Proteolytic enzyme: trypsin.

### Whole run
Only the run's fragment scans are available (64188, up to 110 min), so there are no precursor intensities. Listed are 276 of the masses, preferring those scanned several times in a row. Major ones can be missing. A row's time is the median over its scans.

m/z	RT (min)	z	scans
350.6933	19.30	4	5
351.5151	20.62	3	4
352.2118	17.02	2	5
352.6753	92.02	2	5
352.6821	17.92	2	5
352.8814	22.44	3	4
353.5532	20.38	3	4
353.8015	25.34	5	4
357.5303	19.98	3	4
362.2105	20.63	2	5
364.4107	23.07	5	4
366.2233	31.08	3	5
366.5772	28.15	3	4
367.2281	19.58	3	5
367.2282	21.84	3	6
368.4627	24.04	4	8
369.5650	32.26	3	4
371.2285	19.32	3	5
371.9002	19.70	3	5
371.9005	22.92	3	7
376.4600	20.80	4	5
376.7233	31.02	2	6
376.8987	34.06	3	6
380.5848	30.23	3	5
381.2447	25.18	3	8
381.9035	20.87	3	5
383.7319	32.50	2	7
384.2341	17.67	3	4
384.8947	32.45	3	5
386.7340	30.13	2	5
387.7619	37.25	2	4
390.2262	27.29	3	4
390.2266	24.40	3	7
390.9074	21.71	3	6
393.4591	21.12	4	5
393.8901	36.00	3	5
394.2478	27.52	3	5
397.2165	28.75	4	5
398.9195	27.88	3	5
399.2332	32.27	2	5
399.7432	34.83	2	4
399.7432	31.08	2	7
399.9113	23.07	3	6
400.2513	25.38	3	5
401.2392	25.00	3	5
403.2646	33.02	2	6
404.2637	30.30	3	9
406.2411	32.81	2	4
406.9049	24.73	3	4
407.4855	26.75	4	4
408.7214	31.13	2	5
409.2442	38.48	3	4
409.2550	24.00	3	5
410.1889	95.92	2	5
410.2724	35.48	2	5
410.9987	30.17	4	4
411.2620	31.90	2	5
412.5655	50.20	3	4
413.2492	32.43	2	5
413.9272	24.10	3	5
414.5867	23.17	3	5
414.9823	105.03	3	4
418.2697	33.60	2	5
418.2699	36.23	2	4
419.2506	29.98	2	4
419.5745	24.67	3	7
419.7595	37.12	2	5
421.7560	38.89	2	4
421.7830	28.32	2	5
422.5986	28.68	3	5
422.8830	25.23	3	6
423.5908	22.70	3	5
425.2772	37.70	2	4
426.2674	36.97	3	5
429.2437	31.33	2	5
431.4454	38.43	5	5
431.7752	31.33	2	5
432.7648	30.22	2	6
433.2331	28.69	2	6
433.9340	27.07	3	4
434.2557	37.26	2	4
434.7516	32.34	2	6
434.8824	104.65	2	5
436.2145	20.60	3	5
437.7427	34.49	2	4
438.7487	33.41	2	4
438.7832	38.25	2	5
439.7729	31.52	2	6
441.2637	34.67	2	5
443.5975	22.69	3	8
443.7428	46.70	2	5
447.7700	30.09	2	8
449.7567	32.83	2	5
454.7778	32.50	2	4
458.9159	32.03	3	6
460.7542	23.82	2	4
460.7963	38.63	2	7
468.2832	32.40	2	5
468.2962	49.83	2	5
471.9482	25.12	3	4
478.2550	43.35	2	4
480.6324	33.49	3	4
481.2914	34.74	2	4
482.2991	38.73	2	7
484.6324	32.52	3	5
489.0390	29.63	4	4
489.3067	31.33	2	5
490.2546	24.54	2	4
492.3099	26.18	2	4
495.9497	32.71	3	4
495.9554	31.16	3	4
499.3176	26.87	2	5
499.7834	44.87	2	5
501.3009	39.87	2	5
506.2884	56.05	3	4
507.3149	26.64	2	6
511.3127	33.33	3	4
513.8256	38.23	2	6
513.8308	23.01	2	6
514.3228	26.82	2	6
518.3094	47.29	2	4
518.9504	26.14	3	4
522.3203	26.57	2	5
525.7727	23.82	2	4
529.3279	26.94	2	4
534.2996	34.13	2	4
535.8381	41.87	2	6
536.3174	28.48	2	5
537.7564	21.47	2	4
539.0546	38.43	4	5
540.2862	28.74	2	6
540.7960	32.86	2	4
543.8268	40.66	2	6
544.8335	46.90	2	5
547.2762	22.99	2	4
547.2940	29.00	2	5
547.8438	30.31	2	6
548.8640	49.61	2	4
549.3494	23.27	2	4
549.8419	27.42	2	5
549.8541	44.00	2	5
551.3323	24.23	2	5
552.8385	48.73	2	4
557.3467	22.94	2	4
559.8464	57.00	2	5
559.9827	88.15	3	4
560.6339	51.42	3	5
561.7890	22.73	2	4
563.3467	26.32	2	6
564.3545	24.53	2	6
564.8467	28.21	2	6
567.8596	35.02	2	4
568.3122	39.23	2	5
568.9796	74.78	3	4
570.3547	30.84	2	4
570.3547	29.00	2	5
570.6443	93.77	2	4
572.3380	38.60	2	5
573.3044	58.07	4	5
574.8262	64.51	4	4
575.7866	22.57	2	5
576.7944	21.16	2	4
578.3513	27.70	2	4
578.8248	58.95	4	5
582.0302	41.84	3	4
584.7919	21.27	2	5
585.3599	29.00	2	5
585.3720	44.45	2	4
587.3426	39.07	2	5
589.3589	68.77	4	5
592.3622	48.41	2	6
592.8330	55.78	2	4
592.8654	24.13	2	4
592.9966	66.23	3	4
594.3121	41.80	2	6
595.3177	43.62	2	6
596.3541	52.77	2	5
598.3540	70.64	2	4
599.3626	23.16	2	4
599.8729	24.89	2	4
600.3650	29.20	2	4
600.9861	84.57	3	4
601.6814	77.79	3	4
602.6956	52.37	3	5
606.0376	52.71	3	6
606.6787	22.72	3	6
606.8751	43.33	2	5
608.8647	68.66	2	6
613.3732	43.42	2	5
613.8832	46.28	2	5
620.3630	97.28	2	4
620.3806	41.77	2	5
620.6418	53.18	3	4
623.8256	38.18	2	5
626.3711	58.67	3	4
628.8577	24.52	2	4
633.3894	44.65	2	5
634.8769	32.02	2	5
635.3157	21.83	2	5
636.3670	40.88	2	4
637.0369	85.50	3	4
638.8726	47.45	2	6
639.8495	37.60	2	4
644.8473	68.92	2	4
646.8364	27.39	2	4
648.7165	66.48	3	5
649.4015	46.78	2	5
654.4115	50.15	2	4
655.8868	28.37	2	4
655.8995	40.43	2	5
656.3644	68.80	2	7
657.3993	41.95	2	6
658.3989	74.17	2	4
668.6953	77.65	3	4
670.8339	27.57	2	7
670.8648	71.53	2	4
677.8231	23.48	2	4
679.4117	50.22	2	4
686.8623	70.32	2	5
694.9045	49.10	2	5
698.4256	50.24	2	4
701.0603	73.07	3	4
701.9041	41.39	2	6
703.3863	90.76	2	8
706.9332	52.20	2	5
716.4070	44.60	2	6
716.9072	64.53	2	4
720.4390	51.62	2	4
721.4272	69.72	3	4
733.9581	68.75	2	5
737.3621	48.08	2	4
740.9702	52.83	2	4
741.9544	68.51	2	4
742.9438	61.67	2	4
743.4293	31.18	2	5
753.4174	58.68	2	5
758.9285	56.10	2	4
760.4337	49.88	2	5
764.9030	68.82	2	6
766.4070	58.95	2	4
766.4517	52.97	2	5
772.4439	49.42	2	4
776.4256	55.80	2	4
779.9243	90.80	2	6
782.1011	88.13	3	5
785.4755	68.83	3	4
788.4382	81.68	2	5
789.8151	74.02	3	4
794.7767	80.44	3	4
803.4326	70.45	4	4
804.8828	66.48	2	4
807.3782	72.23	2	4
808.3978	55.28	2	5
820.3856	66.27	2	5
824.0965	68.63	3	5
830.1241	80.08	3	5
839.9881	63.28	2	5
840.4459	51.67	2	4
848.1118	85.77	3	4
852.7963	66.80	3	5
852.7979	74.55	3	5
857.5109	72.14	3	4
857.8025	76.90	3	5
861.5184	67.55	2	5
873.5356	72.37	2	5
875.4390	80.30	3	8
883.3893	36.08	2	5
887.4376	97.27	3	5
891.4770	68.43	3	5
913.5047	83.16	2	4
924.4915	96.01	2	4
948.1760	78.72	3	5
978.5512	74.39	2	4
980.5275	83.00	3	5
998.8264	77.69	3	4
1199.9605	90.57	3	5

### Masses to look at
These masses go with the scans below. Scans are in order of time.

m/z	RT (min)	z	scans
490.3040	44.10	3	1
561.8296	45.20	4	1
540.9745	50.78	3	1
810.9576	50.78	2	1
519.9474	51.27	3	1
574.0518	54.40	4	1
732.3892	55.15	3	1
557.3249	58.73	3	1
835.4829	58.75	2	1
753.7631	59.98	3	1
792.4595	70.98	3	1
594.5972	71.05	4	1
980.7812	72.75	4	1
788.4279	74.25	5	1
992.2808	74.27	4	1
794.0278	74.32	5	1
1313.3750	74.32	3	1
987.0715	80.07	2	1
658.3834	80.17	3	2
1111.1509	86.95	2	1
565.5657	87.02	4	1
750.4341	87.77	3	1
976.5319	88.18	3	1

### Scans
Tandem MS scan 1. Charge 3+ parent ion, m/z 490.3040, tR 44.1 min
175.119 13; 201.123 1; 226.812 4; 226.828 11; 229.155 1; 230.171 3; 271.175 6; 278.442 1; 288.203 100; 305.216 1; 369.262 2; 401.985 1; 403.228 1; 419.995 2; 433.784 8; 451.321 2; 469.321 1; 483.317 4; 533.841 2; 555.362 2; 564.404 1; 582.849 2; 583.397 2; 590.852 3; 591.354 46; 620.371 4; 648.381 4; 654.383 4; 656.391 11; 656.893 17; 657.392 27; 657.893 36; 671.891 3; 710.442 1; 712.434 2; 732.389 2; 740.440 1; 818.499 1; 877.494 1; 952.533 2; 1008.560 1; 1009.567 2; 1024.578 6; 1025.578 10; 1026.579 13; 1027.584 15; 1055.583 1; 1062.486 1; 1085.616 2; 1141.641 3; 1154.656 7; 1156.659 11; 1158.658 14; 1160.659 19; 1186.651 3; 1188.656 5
Top candidate: (+304.21)-K(+304.21)Q(+0.98)VTDLR (0.99)
Identified fragments: 175.119: y1 | 288.203: y2 | 403.228: y3 | 732.389: y6 | 369.262: b1^2 | 433.784: b2^2 | 483.317: b3^2 | 533.841: b4^2 | 591.354: b5^2 | 271.175: y2-NH3 | 201.123: internal-VT | 305.216: whole tag

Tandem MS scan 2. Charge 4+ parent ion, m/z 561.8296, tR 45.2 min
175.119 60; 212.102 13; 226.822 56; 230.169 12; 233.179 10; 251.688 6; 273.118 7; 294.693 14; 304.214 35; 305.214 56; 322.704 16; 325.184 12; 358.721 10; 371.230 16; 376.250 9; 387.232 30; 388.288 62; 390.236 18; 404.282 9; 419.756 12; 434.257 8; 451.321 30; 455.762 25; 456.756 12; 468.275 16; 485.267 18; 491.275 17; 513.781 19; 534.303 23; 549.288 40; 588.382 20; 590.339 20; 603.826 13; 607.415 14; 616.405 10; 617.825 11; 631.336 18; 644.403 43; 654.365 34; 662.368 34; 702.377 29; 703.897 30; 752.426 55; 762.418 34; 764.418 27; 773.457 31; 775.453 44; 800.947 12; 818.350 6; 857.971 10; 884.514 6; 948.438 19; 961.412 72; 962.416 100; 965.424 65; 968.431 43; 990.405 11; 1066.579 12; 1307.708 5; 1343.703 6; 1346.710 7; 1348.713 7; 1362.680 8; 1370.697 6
Top candidate: K(+304.21)PGGPPVQITADGDK(+304.21)R (0.98)
Identified fragments: 175.119: y1 | 607.415: y2 | 304.214: y2^2 | 390.236: y4^2 | 1066.579: y7 | 590.339: y8^2 | 1307.708: y9 | 654.365: y9^2 | 703.897: y10^2 | 752.426: y11^2 | 800.947: y12^2 | 534.303: y12^3 | 857.971: y14^2 | 644.403: b4 | 322.704: b4^2 | 371.230: b5^2 | 419.756: b6^2 | 616.405: a4 | 212.102: internal-PGG | 325.184: internal-PVQ | 305.214: whole tag

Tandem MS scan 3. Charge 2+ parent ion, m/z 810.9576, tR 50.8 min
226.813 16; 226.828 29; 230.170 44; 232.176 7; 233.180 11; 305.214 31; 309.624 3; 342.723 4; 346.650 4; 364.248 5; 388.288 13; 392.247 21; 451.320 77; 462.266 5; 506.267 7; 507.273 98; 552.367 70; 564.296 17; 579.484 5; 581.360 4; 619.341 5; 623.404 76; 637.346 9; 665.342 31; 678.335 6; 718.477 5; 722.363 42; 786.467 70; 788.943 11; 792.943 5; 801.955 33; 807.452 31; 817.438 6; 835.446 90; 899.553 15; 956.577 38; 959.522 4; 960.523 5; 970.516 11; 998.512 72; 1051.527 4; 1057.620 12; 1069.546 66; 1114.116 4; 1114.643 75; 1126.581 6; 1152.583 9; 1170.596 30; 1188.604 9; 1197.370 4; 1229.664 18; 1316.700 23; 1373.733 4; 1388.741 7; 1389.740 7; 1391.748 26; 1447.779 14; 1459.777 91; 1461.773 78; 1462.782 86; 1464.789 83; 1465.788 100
Top candidate: (+304.21)-SDGTGLYATK(+304.21) (0.99)
Identified fragments: 451.320: y1 | 552.367: y2 | 623.404: y3 | 786.467: y4 | 899.553: y5 | 956.577: y6 | 1057.620: y7 | 1114.643: y8 | 1229.664: y9 | 392.247: b1 | 507.273: b2 | 564.296: b3 | 665.342: b4 | 722.363: b5 | 835.446: b6 | 998.512: b7 | 1069.546: b8 | 1170.596: b9 | 817.438: b6-H2O | 1152.583: b9-H2O | 364.248: a1 | 637.346: a4 | 807.452: a6 | 970.516: a7 | 801.955: precursor-H2O^2 | 305.214: whole tag

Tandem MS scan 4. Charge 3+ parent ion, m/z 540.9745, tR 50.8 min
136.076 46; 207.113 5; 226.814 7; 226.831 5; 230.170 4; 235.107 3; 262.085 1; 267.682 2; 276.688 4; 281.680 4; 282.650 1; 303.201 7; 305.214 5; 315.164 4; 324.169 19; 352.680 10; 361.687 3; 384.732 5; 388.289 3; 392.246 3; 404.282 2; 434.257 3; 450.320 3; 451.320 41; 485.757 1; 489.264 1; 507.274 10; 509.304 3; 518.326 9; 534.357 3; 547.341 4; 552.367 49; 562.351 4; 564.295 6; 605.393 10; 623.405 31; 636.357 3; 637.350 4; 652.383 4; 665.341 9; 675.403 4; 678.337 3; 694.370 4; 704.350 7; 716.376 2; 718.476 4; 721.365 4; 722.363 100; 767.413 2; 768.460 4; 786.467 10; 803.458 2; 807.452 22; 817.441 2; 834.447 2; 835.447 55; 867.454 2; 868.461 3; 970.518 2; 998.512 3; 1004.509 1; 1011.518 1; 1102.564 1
The same neutral mass as scan 3, at another charge and at about the same time. Recurring here: scan 3's b4, b5, b6, b7, y1, y2, y3 and y4.
Top candidate: (+304.21)-SDGTGLYATK(+304.21) (0.99)
Identified fragments: 451.320: y1 | 552.367: y2 | 276.688: y2^2 | 623.405: y3 | 786.467: y4 | 392.246: b1 | 507.274: b2 | 564.295: b3 | 665.341: b4 | 722.363: b5 | 835.447: b6 | 998.512: b7 | 534.357: y2-H2O | 267.682: y2-H2O^2 | 605.393: y3-H2O | 303.201: y3-H2O^2 | 768.460: y4-H2O | 384.732: y4-H2O^2 | 489.264: b2-H2O | 704.350: b5-H2O | 817.441: b6-H2O | 637.350: a4 | 694.370: a5 | 807.452: a6 | 970.518: a7 | 207.113: internal-YA-CO | 235.107: internal-YA | 136.076: imm. Y | 305.214: whole tag

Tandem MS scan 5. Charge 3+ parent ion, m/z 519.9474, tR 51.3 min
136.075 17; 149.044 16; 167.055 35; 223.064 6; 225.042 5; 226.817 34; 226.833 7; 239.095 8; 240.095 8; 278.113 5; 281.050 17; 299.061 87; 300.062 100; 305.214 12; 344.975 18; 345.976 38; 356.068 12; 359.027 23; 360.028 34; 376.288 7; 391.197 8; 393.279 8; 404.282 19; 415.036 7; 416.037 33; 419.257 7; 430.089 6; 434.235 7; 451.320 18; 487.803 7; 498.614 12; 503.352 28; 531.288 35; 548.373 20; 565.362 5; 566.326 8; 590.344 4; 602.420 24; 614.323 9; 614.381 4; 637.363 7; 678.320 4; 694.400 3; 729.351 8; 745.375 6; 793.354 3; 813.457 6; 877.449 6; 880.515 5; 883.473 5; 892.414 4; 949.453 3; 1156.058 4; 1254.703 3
Top candidate: (+304.21)-VVVYDM(+15.99)PGTTR (0.99)
Identified fragments: 434.235: y4 | 531.288: y5 | 678.320: y6 | 793.354: y7 | 404.282: b1 | 503.352: b2 | 602.420: b3 | 880.515: b5 | 614.323: y6-CH4SO | 729.351: y7-CH4SO | 892.414: y8-CH4SO | 376.288: a1 | 498.614: precursor-CH4SO^3 | 136.075: imm. Y | 305.214: whole tag

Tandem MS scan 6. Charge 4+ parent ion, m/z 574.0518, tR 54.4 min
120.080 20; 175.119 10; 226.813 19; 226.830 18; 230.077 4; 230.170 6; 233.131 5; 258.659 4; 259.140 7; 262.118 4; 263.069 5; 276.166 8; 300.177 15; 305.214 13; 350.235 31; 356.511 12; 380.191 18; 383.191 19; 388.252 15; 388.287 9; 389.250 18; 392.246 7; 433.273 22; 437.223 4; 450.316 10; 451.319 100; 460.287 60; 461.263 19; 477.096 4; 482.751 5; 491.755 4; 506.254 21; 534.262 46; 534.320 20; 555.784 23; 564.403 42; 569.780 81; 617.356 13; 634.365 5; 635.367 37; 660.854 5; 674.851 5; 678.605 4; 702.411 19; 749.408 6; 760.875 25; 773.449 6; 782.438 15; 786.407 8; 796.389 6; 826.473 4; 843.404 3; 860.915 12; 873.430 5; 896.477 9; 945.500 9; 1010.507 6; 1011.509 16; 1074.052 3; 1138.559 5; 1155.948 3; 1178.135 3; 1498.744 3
Top candidate: (+304.21)-AGTHDSHGAPLGDAEIALTR (0.99)
Identified fragments: 175.119: y1 | 276.166: y2 | 389.250: y3 | 460.287: y4 | 702.411: y6 | 773.449: y7 | 945.500: y9 | 433.273: b2 | 534.320: b3 | 786.407: b5 | 873.430: b6 | 437.223: b6^2 | 1010.507: b7 | 534.262: b8^2 | 356.511: b8^3 | 1138.559: b9 | 569.780: b9^2 | 380.191: b9^3 | 674.851: b11^2 | 760.875: b13^2 | 796.389: b14^2 | 860.915: b15^2 | 259.140: y2-NH3 | 383.191: internal-PLGD | 305.214: whole tag

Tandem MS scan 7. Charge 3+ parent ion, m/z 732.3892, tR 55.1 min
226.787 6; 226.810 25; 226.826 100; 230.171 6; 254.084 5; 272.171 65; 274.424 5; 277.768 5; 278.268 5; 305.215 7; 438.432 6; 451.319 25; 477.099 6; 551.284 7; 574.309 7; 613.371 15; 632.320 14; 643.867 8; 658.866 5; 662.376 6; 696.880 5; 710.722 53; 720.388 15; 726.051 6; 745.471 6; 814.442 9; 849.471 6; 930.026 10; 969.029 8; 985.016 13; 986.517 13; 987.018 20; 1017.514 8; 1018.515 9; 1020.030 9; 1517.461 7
Top candidate: not identified

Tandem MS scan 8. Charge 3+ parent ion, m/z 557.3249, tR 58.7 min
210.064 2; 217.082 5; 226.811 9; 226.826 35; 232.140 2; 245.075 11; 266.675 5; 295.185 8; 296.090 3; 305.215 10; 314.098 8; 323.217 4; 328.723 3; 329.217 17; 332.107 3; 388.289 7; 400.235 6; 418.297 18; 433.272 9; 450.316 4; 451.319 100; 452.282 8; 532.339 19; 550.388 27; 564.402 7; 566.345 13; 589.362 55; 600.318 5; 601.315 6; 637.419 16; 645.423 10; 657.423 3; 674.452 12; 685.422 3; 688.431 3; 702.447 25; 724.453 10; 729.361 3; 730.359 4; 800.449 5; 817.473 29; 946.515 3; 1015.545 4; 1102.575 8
Top candidate: (+304.21)-LNGIDESSVK(+304.21) (0.99)
Identified fragments: 451.319: y1 | 550.388: y2 | 637.419: y3 | 724.453: y4 | 418.297: b1 | 532.339: b2 | 589.362: b3 | 702.447: b4 | 817.473: b5 | 946.515: b6 | 685.422: b4-NH3 | 800.449: b5-NH3 | 1015.545: b7-H2O | 1102.575: b8-H2O | 674.452: a4 | 217.082: internal-ES | 245.075: internal-DE | 314.098: internal-DES-H2O | 332.107: internal-DES | 305.215: whole tag

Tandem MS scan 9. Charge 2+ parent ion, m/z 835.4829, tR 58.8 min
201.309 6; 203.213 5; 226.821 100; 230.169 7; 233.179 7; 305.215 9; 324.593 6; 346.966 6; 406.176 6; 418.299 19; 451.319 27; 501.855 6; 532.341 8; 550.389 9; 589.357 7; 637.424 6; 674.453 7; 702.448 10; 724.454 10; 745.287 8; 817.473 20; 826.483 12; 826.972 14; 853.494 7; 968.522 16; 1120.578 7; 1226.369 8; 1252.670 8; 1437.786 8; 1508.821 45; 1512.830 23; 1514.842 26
The same neutral mass as scan 8, in a different charge state and at about the same time. The peaks in common include that scan's b2, b3, b4, b5, y1, y2, y3 and y4.
Top candidate: (+304.21)-LNGIDESSVK(+304.21) (0.99)
Identified fragments: 451.319: y1 | 550.389: y2 | 637.424: y3 | 724.454: y4 | 853.494: y5 | 968.522: y6 | 1252.670: y9 | 418.299: b1 | 532.341: b2 | 589.357: b3 | 702.448: b4 | 817.473: b5 | 1120.578: b8 | 674.453: a4 | 826.483: precursor-H2O^2 | 826.972: precursor-NH3^2 | 305.215: whole tag

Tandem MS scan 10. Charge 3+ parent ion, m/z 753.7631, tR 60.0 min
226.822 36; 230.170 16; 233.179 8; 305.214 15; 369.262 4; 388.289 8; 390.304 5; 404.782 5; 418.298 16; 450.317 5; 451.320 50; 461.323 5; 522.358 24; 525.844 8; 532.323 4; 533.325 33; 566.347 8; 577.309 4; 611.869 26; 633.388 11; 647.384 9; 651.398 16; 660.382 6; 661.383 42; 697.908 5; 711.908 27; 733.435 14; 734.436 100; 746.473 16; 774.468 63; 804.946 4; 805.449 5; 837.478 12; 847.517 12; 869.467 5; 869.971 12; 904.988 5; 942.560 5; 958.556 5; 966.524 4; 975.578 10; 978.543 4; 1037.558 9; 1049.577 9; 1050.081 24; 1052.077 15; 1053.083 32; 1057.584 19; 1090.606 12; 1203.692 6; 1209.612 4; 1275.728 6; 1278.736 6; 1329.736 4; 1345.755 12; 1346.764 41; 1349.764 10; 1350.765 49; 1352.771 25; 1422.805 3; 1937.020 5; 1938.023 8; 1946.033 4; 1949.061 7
Top candidate: (+304.21)-K(+304.21)ALEGDAEWEAK(+304.21) (0.99)
Identified fragments: 451.320: y1 | 522.358: y2 | 651.398: y3 | 837.478: y4 | 966.524: y5 | 1037.558: y6 | 1209.612: y8 | 369.262: b1^2 | 404.782: b2^2 | 461.323: b3^2 | 525.844: b4^2 | 611.869: b6^2 | 647.384: b7^2 | 1422.805: b8 | 711.908: b8^2 | 804.946: b9^2 | 869.467: b10^2 | 904.988: b11^2 | 633.388: y3-H2O | 305.214: whole tag | 805.449: b9^2 isotope

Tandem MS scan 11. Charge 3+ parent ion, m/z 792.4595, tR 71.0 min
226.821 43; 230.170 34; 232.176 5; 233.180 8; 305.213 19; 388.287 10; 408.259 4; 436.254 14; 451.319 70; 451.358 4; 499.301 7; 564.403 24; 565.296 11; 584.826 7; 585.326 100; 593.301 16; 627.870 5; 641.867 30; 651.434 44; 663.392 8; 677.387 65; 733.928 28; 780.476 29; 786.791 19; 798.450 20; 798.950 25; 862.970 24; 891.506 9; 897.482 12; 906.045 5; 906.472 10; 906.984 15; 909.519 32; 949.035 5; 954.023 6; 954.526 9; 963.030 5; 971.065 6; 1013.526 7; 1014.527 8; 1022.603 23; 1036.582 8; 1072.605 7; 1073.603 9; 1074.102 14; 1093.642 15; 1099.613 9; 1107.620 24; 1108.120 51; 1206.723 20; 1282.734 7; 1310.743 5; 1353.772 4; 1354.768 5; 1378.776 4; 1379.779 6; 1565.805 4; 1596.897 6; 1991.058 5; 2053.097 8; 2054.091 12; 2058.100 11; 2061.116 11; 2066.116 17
Top candidate: (+304.21)-MEK(+304.21)GDLALEESLK(+304.21) (0.99)
Identified fragments: 451.319: y1 | 564.403: y2 | 651.434: y3 | 780.476: y4 | 909.519: y5 | 1022.603: y6 | 1093.642: y7 | 1206.723: y8 | 1378.776: y10 | 906.045: y11^2 | 436.254: b1 | 565.296: b2 | 499.301: b3^2 | 585.326: b5^2 | 1282.734: b6 | 641.867: b6^2 | 1353.772: b7 | 677.387: b7^2 | 733.928: b8^2 | 798.450: b9^2 | 862.970: b10^2 | 963.030: b12^2 | 891.506: y5-H2O | 897.482: b11-H2O^2 | 954.023: b12-H2O^2 | 408.259: a1 | 305.213: whole tag | 798.950: b9^2 isotope | 954.526: b12-H2O^2 isotope | 1354.768: b7 isotope | 1379.779: y10 isotope

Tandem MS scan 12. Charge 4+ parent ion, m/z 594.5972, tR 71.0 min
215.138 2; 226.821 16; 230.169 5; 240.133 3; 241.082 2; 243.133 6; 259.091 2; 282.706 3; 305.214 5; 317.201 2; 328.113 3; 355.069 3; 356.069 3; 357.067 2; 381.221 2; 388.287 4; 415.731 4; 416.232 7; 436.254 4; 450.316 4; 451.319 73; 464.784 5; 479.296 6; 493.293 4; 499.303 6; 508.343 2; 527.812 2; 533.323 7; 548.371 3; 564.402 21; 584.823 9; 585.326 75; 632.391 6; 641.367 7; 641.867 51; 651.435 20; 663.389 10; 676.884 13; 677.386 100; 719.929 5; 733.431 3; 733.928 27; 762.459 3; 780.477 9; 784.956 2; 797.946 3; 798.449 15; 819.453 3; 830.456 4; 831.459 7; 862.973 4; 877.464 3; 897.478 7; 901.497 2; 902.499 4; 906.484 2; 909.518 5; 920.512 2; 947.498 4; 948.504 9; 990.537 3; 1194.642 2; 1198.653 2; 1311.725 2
The same neutral mass as scan 11, at another charge and at about the same time. Recurring here: scan 11's b8^2, b9^2, b10^2, y1, y2, y3, y4 and y5.
Top candidate: (+304.21)-MEK(+304.21)GDLALEESLK(+304.21) (0.99)
Identified fragments: 451.319: y1 | 564.402: y2 | 282.706: y2^2 | 651.435: y3 | 780.477: y4 | 909.518: y5 | 436.254: b1 | 499.303: b3^2 | 527.812: b4^2 | 585.326: b5^2 | 641.867: b6^2 | 677.386: b7^2 | 733.928: b8^2 | 798.449: b9^2 | 862.973: b10^2 | 906.484: b11^2 | 762.459: y4-H2O | 897.478: b11-H2O^2 | 215.138: internal-LE-CO | 241.082: internal-EE-H2O | 243.133: internal-LE | 259.091: internal-EE | 305.214: whole tag

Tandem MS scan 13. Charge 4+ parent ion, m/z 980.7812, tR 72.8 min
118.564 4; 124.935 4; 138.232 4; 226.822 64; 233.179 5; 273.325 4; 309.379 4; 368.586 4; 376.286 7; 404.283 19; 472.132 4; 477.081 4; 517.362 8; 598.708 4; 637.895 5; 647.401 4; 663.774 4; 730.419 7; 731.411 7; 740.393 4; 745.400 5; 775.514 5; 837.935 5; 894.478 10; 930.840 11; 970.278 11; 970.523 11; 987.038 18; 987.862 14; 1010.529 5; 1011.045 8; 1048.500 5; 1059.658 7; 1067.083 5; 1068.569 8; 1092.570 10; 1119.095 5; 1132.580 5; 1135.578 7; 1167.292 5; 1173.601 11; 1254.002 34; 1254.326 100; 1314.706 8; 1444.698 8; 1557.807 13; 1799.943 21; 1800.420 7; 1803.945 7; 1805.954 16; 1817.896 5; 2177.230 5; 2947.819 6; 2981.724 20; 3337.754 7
Top candidate: (+304.21)-VLENAEGDRTTPSIIAYT(-18.01)QDGETLVGQPAK(+304.21)R (0.20); alternatively (+304.21)-VLENAEGDRTTPSIIAYTQD(-18.01)GETLVGQPAK(+304.21)R (0.10)
Identified fragments (best match): 226.822: y3^3 | 775.514: y4 | 1059.658: y7 | 730.419: y11^2 | 1010.529: y16^2 | 1067.083: y17^2 | 404.283: b1 | 517.362: b2 | 1132.580: b8 | 837.935: b13^2 | 894.478: b14^2 | 1173.601: b19^2 | 376.286: a1

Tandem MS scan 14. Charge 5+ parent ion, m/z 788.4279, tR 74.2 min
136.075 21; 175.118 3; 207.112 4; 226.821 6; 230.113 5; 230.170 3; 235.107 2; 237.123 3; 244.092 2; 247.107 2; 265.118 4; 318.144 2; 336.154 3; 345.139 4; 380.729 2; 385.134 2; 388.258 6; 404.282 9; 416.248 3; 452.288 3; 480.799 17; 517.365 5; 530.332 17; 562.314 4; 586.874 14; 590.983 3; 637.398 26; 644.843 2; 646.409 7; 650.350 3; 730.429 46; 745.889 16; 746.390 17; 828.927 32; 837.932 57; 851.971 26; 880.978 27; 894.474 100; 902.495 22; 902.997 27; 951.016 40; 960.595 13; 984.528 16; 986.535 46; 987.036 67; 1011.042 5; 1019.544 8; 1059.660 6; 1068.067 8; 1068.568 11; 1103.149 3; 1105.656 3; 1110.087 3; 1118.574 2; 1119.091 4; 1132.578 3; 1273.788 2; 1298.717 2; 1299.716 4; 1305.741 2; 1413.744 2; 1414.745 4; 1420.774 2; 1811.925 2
Top candidate: (+304.21)-VLENAEGDRTTPSIIAYTQDGETLVGQPAK(+304.21)R (0.99)
Identified fragments: 175.118: y1 | 226.821: y3^3 | 388.258: y4^2 | 452.288: y5^2 | 960.595: y6 | 480.799: y6^2 | 1059.660: y7 | 530.332: y7^2 | 586.874: y8^2 | 1273.788: y9 | 637.398: y9^2 | 730.429: y11^2 | 851.971: y13^2 | 902.495: y14^2 | 1019.544: y16^2 | 404.282: b1 | 517.365: b2 | 646.409: b3 | 1132.578: b8 | 644.843: b9^2 | 745.889: b11^2 | 837.932: b13^2 | 894.474: b14^2 | 951.016: b15^2 | 986.535: b16^2 | 1068.067: b17^2 | 828.927: b13-H2O^2 | 207.112: internal-AY-CO | 230.113: internal-TQ | 235.107: internal-AY | 237.123: internal-YT-CO | 244.092: internal-EN | 247.107: internal-YT-H2O | 265.118: internal-YT | 318.144: internal-AYT-H2O | 336.154: internal-AYT | 345.139: internal-TQD | 136.075: imm. Y | 746.390: b11^2 isotope | 902.997: y14^2 isotope | 987.036: b16^2 isotope | 1068.568: b17^2 isotope

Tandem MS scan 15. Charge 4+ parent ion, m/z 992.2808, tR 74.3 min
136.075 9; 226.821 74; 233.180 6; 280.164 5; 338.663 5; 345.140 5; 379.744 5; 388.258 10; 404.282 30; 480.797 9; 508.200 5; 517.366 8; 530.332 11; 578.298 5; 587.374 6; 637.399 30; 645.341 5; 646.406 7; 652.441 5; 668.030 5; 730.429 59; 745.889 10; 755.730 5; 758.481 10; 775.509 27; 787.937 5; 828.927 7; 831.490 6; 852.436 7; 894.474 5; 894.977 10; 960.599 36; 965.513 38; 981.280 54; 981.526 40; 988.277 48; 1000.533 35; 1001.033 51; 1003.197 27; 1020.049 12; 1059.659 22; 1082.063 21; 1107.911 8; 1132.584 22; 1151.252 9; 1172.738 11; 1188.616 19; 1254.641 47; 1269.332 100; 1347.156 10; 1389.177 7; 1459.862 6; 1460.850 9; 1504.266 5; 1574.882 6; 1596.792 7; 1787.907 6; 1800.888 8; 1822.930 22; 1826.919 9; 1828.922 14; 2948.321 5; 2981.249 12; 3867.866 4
Relative to scan 14, this peptide measures about 27.99 Da heavier. Shared peaks include scan 14's y3^3, y4^2, y6, y6^2, y7, y7^2, y9^2 and y11^2. Shifted by that mass, divided by the ion's charge: scan 14's b16^2 to 1000.533, b17^2 to 1082.063.
Top candidate: (+304.21)-VLENAEGDRTTPS(+27.99)IIAYTQDGETLVGQPAK(+304.21)R (0.50)
Identified fragments: 226.821: y3^3 | 775.509: y4 | 388.258: y4^2 | 960.599: y6 | 480.797: y6^2 | 1059.659: y7 | 530.332: y7^2 | 1172.738: y8 | 637.399: y9^2 | 1459.862: y11 | 730.429: y11^2 | 1574.882: y12 | 787.937: y12^2 | 404.282: b1 | 517.366: b2 | 646.406: b3 | 831.490: b5 | 1132.584: b8 | 745.889: b11^2 | 1000.533: b16^2 | 1082.063: b17^2 | 1347.156: b22^2 | 758.481: y4-NH3 | 379.744: y4-NH3^2 | 1389.177: b23-NH3^2 | 345.140: internal-TQD | 508.200: internal-YTQD | 136.075: imm. Y | 1001.033: b16^2 isotope

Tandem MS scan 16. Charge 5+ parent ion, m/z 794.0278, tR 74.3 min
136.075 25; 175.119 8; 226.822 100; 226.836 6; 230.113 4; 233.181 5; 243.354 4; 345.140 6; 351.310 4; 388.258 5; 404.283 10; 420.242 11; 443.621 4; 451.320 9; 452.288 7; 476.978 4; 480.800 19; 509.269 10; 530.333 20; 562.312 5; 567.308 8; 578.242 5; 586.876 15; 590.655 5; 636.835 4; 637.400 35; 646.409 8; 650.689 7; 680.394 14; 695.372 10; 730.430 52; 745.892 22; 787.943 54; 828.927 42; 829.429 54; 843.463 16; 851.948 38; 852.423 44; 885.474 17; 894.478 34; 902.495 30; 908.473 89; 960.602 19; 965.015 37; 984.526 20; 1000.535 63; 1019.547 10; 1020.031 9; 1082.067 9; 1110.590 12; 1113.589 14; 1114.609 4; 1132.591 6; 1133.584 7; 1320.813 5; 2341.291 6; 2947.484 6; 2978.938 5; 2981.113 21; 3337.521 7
Relative to scan 14, the neutral mass is about 28.00 Da heavier. Recurring here: that scan's y5^2, y6^2, y7^2, y8^2, y9^2, y11^2, y14^2 and y16^2. Moved by the same mass, divided by the ion's charge: that scan's b14^2 to 908.473, b15^2 to 965.015, b16^2 to 1000.535, b17^2 to 1082.067.
Top candidate: (+304.21)-VLENAEGDRTTPS(+27.99)IIAYTQDGETLVGQPAK(+304.21)R (0.85)
Identified fragments: 175.119: y1 | 226.822: y3^3 | 388.258: y4^2 | 452.288: y5^2 | 480.800: y6^2 | 530.333: y7^2 | 586.876: y8^2 | 637.400: y9^2 | 730.430: y11^2 | 787.943: y12^2 | 902.495: y14^2 | 1019.547: y16^2 | 404.283: b1 | 646.409: b3 | 1132.591: b8 | 695.372: b10^2 | 745.892: b11^2 | 908.473: b14^2 | 965.015: b15^2 | 1000.535: b16^2 | 1082.067: b17^2 | 843.463: y13-NH3^2 | 230.113: internal-TQ | 345.140: internal-TQD | 136.075: imm. Y | 1133.584: b8 isotope

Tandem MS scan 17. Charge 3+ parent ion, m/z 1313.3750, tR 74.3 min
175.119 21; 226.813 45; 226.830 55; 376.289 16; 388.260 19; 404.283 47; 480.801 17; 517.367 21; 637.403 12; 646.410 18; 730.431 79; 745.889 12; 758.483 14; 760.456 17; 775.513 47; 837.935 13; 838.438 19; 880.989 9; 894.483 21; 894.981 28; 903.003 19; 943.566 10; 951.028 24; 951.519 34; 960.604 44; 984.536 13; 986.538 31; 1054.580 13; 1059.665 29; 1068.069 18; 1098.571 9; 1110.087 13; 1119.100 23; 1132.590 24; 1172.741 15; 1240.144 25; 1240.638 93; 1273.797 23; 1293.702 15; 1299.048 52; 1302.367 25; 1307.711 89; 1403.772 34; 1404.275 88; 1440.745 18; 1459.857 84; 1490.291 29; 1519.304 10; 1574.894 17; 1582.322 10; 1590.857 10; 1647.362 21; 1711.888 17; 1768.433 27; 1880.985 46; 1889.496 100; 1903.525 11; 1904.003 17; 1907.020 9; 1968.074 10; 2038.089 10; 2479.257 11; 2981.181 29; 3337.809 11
Same neutral mass as scan 14, in a different charge state and at about the same time. Recurring here: that scan's y1, y4^2, y6, y6^2, y7, y9, y9^2 and y11^2.
Top candidate: (+304.21)-VLENAEGDRTTPSIIAYTQDGETLVGQPAK(+304.21)R (0.99)
Identified fragments: 175.119: y1 | 775.513: y4 | 388.260: y4^2 | 960.604: y6 | 480.801: y6^2 | 1059.665: y7 | 1172.741: y8 | 1273.797: y9 | 637.403: y9^2 | 1459.857: y11 | 730.431: y11^2 | 1574.894: y12 | 2038.089: y16 | 1403.772: y23^2 | 404.283: b1 | 517.367: b2 | 646.410: b3 | 760.456: b4 | 1132.590: b8 | 745.889: b11^2 | 837.935: b13^2 | 894.483: b14^2 | 951.028: b15^2 | 986.538: b16^2 | 1068.069: b17^2 | 2479.257: b20 | 1240.144: b20^2 | 1582.322: b27^2 | 758.483: y4-NH3 | 943.566: y6-NH3 | 1110.087: b18-NH3^2 | 376.289: a1 | 1307.711: precursor-NH3^3 | 838.438: b13^2 isotope | 894.981: b14^2 isotope | 1404.275: y23^2 isotope

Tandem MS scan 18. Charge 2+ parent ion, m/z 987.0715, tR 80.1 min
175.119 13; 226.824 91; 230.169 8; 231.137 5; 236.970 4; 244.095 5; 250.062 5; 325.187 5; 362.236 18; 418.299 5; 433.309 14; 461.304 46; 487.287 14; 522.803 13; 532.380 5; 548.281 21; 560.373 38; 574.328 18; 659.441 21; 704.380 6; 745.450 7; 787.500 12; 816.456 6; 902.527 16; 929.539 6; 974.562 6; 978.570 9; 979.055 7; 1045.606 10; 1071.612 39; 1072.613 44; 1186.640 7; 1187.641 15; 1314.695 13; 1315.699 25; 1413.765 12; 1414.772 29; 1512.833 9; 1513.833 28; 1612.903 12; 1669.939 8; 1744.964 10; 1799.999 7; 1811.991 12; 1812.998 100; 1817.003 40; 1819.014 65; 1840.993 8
Top candidate: (+304.21)-GVVVQDAALLESGAAIR (0.99)
Identified fragments: 175.119: y1 | 574.328: y6 | 816.456: y8 | 929.539: y9 | 1071.612: y11 | 1186.640: y12 | 1314.695: y13 | 1413.765: y14 | 1512.833: y15 | 362.236: b1 | 461.304: b2 | 560.373: b3 | 659.441: b4 | 787.500: b5 | 902.527: b6 | 433.309: a2 | 532.380: a3 | 1072.613: y11 isotope

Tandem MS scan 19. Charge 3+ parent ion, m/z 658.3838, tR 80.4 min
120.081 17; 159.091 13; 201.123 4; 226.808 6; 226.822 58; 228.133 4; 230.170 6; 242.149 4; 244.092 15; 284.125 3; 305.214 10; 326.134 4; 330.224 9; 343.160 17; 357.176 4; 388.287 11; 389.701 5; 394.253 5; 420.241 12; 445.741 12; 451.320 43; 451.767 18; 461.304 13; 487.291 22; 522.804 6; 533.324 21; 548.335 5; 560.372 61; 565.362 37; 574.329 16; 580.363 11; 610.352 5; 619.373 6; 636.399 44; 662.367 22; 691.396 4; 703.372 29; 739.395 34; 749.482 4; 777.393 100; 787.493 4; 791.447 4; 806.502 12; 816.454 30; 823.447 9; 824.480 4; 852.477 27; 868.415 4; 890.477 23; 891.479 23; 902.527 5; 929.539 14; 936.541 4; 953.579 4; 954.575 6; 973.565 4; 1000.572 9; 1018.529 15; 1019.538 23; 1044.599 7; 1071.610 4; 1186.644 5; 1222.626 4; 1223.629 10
Same neutral mass as scan 18, in a different charge state and at about the same time. The peaks in common include that scan's b3, b5, b6, y6, y8, y9, y11 and y12.
Top candidate: (+304.21)-GVVVQDAALLESGAAIR (0.99)
Identified fragments: 487.291: y5 | 574.329: y6 | 703.372: y7 | 816.454: y8 | 929.539: y9 | 1000.572: y10 | 1071.610: y11 | 1186.644: y12 | 461.304: b2 | 560.372: b3 | 787.493: b5 | 902.527: b6 | 973.565: b7 | 1044.599: b8 | 343.160: internal-VQD | 305.214: whole tag
Likely also present: (+304.21)-AYAEIWLDQEK(+304.21), charge 3, m/z 658.70; its peaks: 451.320: y1 | 580.363: y2 | 610.352: b3 | 739.395: b4 | 823.447: y4 | 852.477: b5

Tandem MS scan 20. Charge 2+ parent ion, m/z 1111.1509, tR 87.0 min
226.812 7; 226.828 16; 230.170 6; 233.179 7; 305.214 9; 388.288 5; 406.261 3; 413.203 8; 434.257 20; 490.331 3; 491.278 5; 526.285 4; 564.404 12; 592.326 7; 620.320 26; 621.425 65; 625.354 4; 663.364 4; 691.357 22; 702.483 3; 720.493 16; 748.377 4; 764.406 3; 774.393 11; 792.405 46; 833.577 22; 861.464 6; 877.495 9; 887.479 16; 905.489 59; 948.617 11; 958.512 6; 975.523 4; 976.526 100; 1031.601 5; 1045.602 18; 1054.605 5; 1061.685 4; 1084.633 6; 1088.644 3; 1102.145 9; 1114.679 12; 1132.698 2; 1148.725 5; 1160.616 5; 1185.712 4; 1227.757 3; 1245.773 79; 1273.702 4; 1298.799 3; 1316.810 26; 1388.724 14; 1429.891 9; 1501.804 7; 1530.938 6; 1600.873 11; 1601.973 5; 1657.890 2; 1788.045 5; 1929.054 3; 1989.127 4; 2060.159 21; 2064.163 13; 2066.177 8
Top candidate: (+304.21)-EGEATLAPSLDLVGK(+304.21)I (0.99)
Identified fragments: 564.404: y2 | 621.425: y3 | 720.493: y4 | 833.577: y5 | 1061.685: y7 | 1148.725: y8 | 1245.773: y9 | 1316.810: y10 | 1429.891: y11 | 1530.938: y12 | 1601.973: y13 | 1788.045: y15 | 434.257: b1 | 491.278: b2 | 620.320: b3 | 691.357: b4 | 792.405: b5 | 905.489: b6 | 976.526: b7 | 1160.616: b9 | 1273.702: b10 | 1388.724: b11 | 1501.804: b12 | 1600.873: b13 | 1657.890: b14 | 1045.602: b15^2 | 702.483: y4-H2O | 1227.757: y9-H2O | 1298.799: y10-H2O | 774.393: b5-H2O | 887.479: b6-H2O | 958.512: b7-H2O | 406.261: a1 | 592.326: a3 | 663.364: a4 | 764.406: a5 | 877.495: a6 | 1102.145: precursor-H2O^2 | 413.203: internal-PSLD | 490.331: internal-GK(+304.21) | 526.285: internal-PSLDL | 625.354: internal-PSLDLV | 305.214: whole tag

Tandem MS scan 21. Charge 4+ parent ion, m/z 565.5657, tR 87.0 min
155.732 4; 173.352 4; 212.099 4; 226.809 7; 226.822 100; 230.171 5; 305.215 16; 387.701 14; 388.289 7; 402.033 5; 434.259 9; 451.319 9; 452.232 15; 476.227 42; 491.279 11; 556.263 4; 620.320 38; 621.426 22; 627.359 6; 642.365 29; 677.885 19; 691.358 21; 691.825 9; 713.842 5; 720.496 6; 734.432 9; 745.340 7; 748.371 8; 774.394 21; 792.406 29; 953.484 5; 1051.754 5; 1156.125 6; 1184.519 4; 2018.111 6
Against scan 20, the neutral mass is about 37.95 Da heavier. Shared peaks include scan 20's b1, b2, b3, b4, b5, y3 and y4.
Top candidate: (+304.21)-EGEATLAPSLDLVGK(+304.21)I and a calcium ion in place of two protons (+37.947 Da), position not fixed by the fragments (0.90)
Identified fragments: 621.426: y3 | 720.496: y4 | 642.365: y9^2 | 677.885: y10^2 | 734.432: y11^2 | 434.259: b1 | 491.279: b2 | 620.320: b3 | 691.358: b4 | 792.406: b5 | 774.394: b5-H2O | 305.215: whole tag

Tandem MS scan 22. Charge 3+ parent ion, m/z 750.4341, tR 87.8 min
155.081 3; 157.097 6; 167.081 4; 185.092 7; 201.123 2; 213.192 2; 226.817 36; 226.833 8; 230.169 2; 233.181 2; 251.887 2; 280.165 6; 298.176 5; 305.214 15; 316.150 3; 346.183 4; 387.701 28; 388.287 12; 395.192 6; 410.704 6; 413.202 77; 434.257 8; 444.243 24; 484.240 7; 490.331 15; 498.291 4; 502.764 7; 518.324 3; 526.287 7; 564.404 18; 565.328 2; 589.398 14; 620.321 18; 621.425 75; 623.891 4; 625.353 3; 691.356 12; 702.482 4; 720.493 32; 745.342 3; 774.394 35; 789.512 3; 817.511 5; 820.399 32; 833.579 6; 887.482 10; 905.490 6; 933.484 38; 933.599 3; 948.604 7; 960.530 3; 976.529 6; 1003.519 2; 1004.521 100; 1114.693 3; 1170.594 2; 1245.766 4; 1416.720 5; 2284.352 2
Relative to scan 20, this peptide measures about 27.99 Da heavier. Shared peaks include scan 20's b1, b3, b4, y2, y3, y4, y5 and y9. Shifted by that mass: scan 20's b5 to 820.399, b6 to 933.484, b7 to 1004.521, b11 to 1416.720.
Top candidate: (+304.21)-EGEAT(+27.99)LAPSLDLVGK(+304.21)I (0.90)
Identified fragments: 564.404: y2 | 621.425: y3 | 720.493: y4 | 833.579: y5 | 948.604: y6 | 1245.766: y9 | 434.257: b1 | 620.321: b3 | 691.356: b4 | 820.399: b5 | 933.484: b6 | 1004.521: b7 | 1416.720: b11 | 702.482: y4-H2O | 1170.594: b9-H2O | 905.490: a6 | 976.529: a7 | 157.097: internal-VG | 167.081: internal-PS-H2O | 185.092: internal-PS | 201.123: internal-SL | 280.165: internal-PSL-H2O | 298.176: internal-PSL | 316.150: internal-SLD | 413.202: internal-PSLD | 490.331: internal-GK(+304.21) | 526.287: internal-PSLDL | 589.398: internal-VGK(+304.21) | 625.353: internal-PSLDLV | 305.214: whole tag

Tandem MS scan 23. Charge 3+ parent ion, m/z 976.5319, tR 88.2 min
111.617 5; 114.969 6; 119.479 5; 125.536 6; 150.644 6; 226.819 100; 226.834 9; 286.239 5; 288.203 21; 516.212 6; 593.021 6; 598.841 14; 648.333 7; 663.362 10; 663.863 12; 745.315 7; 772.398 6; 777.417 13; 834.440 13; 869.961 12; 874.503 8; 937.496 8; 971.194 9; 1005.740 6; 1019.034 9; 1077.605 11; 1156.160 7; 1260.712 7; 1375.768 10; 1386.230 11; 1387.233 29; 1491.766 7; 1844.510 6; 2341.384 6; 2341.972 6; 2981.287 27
Top candidate: (+304.21)-GK(+304.21)ASEDEIDNALTTLITSGDLR (0.90)
Identified fragments: 288.203: y2 | 648.333: y6 | 874.503: y8 | 1260.712: y12 | 598.841: b6^2 | 663.362: b7^2 | 777.417: b9^2 | 834.440: b10^2 | 869.961: b11^2 | 1019.034: b14-NH3^2 | 663.863: b7^2 isotope

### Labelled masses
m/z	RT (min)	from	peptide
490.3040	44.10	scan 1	(+304.21)-K(+304.21)Q(+0.98)VTDLR
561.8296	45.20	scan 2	K(+304.21)PGGPPVQITADGDK(+304.21)R
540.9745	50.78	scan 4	(+304.21)-SDGTGLYATK(+304.21)
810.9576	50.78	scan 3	(+304.21)-SDGTGLYATK(+304.21)
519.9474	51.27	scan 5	(+304.21)-VVVYDM(+15.99)PGTTR
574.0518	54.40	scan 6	(+304.21)-AGTHDSHGAPLGDAEIALTR
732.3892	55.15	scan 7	no label
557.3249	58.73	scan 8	(+304.21)-LNGIDESSVK(+304.21)
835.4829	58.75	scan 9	(+304.21)-LNGIDESSVK(+304.21)
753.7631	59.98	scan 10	(+304.21)-K(+304.21)ALEGDAEWEAK(+304.21)
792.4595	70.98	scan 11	(+304.21)-MEK(+304.21)GDLALEESLK(+304.21)
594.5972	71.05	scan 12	(+304.21)-MEK(+304.21)GDLALEESLK(+304.21)
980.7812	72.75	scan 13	(+304.21)-VLENAEGDRTTPSIIAYT(-18.01)QDGETLVGQPAK(+304.21)R (only a guess)
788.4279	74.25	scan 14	(+304.21)-VLENAEGDRTTPSIIAYTQDGETLVGQPAK(+304.21)R
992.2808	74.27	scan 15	(+304.21)-VLENAEGDRTTPS(+27.99)IIAYTQDGETLVGQPAK(+304.21)R (uncertain)
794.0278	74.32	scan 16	(+304.21)-VLENAEGDRTTPS(+27.99)IIAYTQDGETLVGQPAK(+304.21)R
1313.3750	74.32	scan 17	(+304.21)-VLENAEGDRTTPSIIAYTQDGETLVGQPAK(+304.21)R
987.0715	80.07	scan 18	(+304.21)-GVVVQDAALLESGAAIR
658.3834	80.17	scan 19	(+304.21)-GVVVQDAALLESGAAIR
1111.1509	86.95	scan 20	(+304.21)-EGEATLAPSLDLVGK(+304.21)I
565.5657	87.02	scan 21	(+304.21)-EGEATLAPSLDLVGK(+304.21)I with a calcium ion in place of two protons (+37.947 Da); the site is not settled
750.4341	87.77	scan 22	(+304.21)-EGEAT(+27.99)LAPSLDLVGK(+304.21)I
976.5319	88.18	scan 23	(+304.21)-GK(+304.21)ASEDEIDNALTTLITSGDLR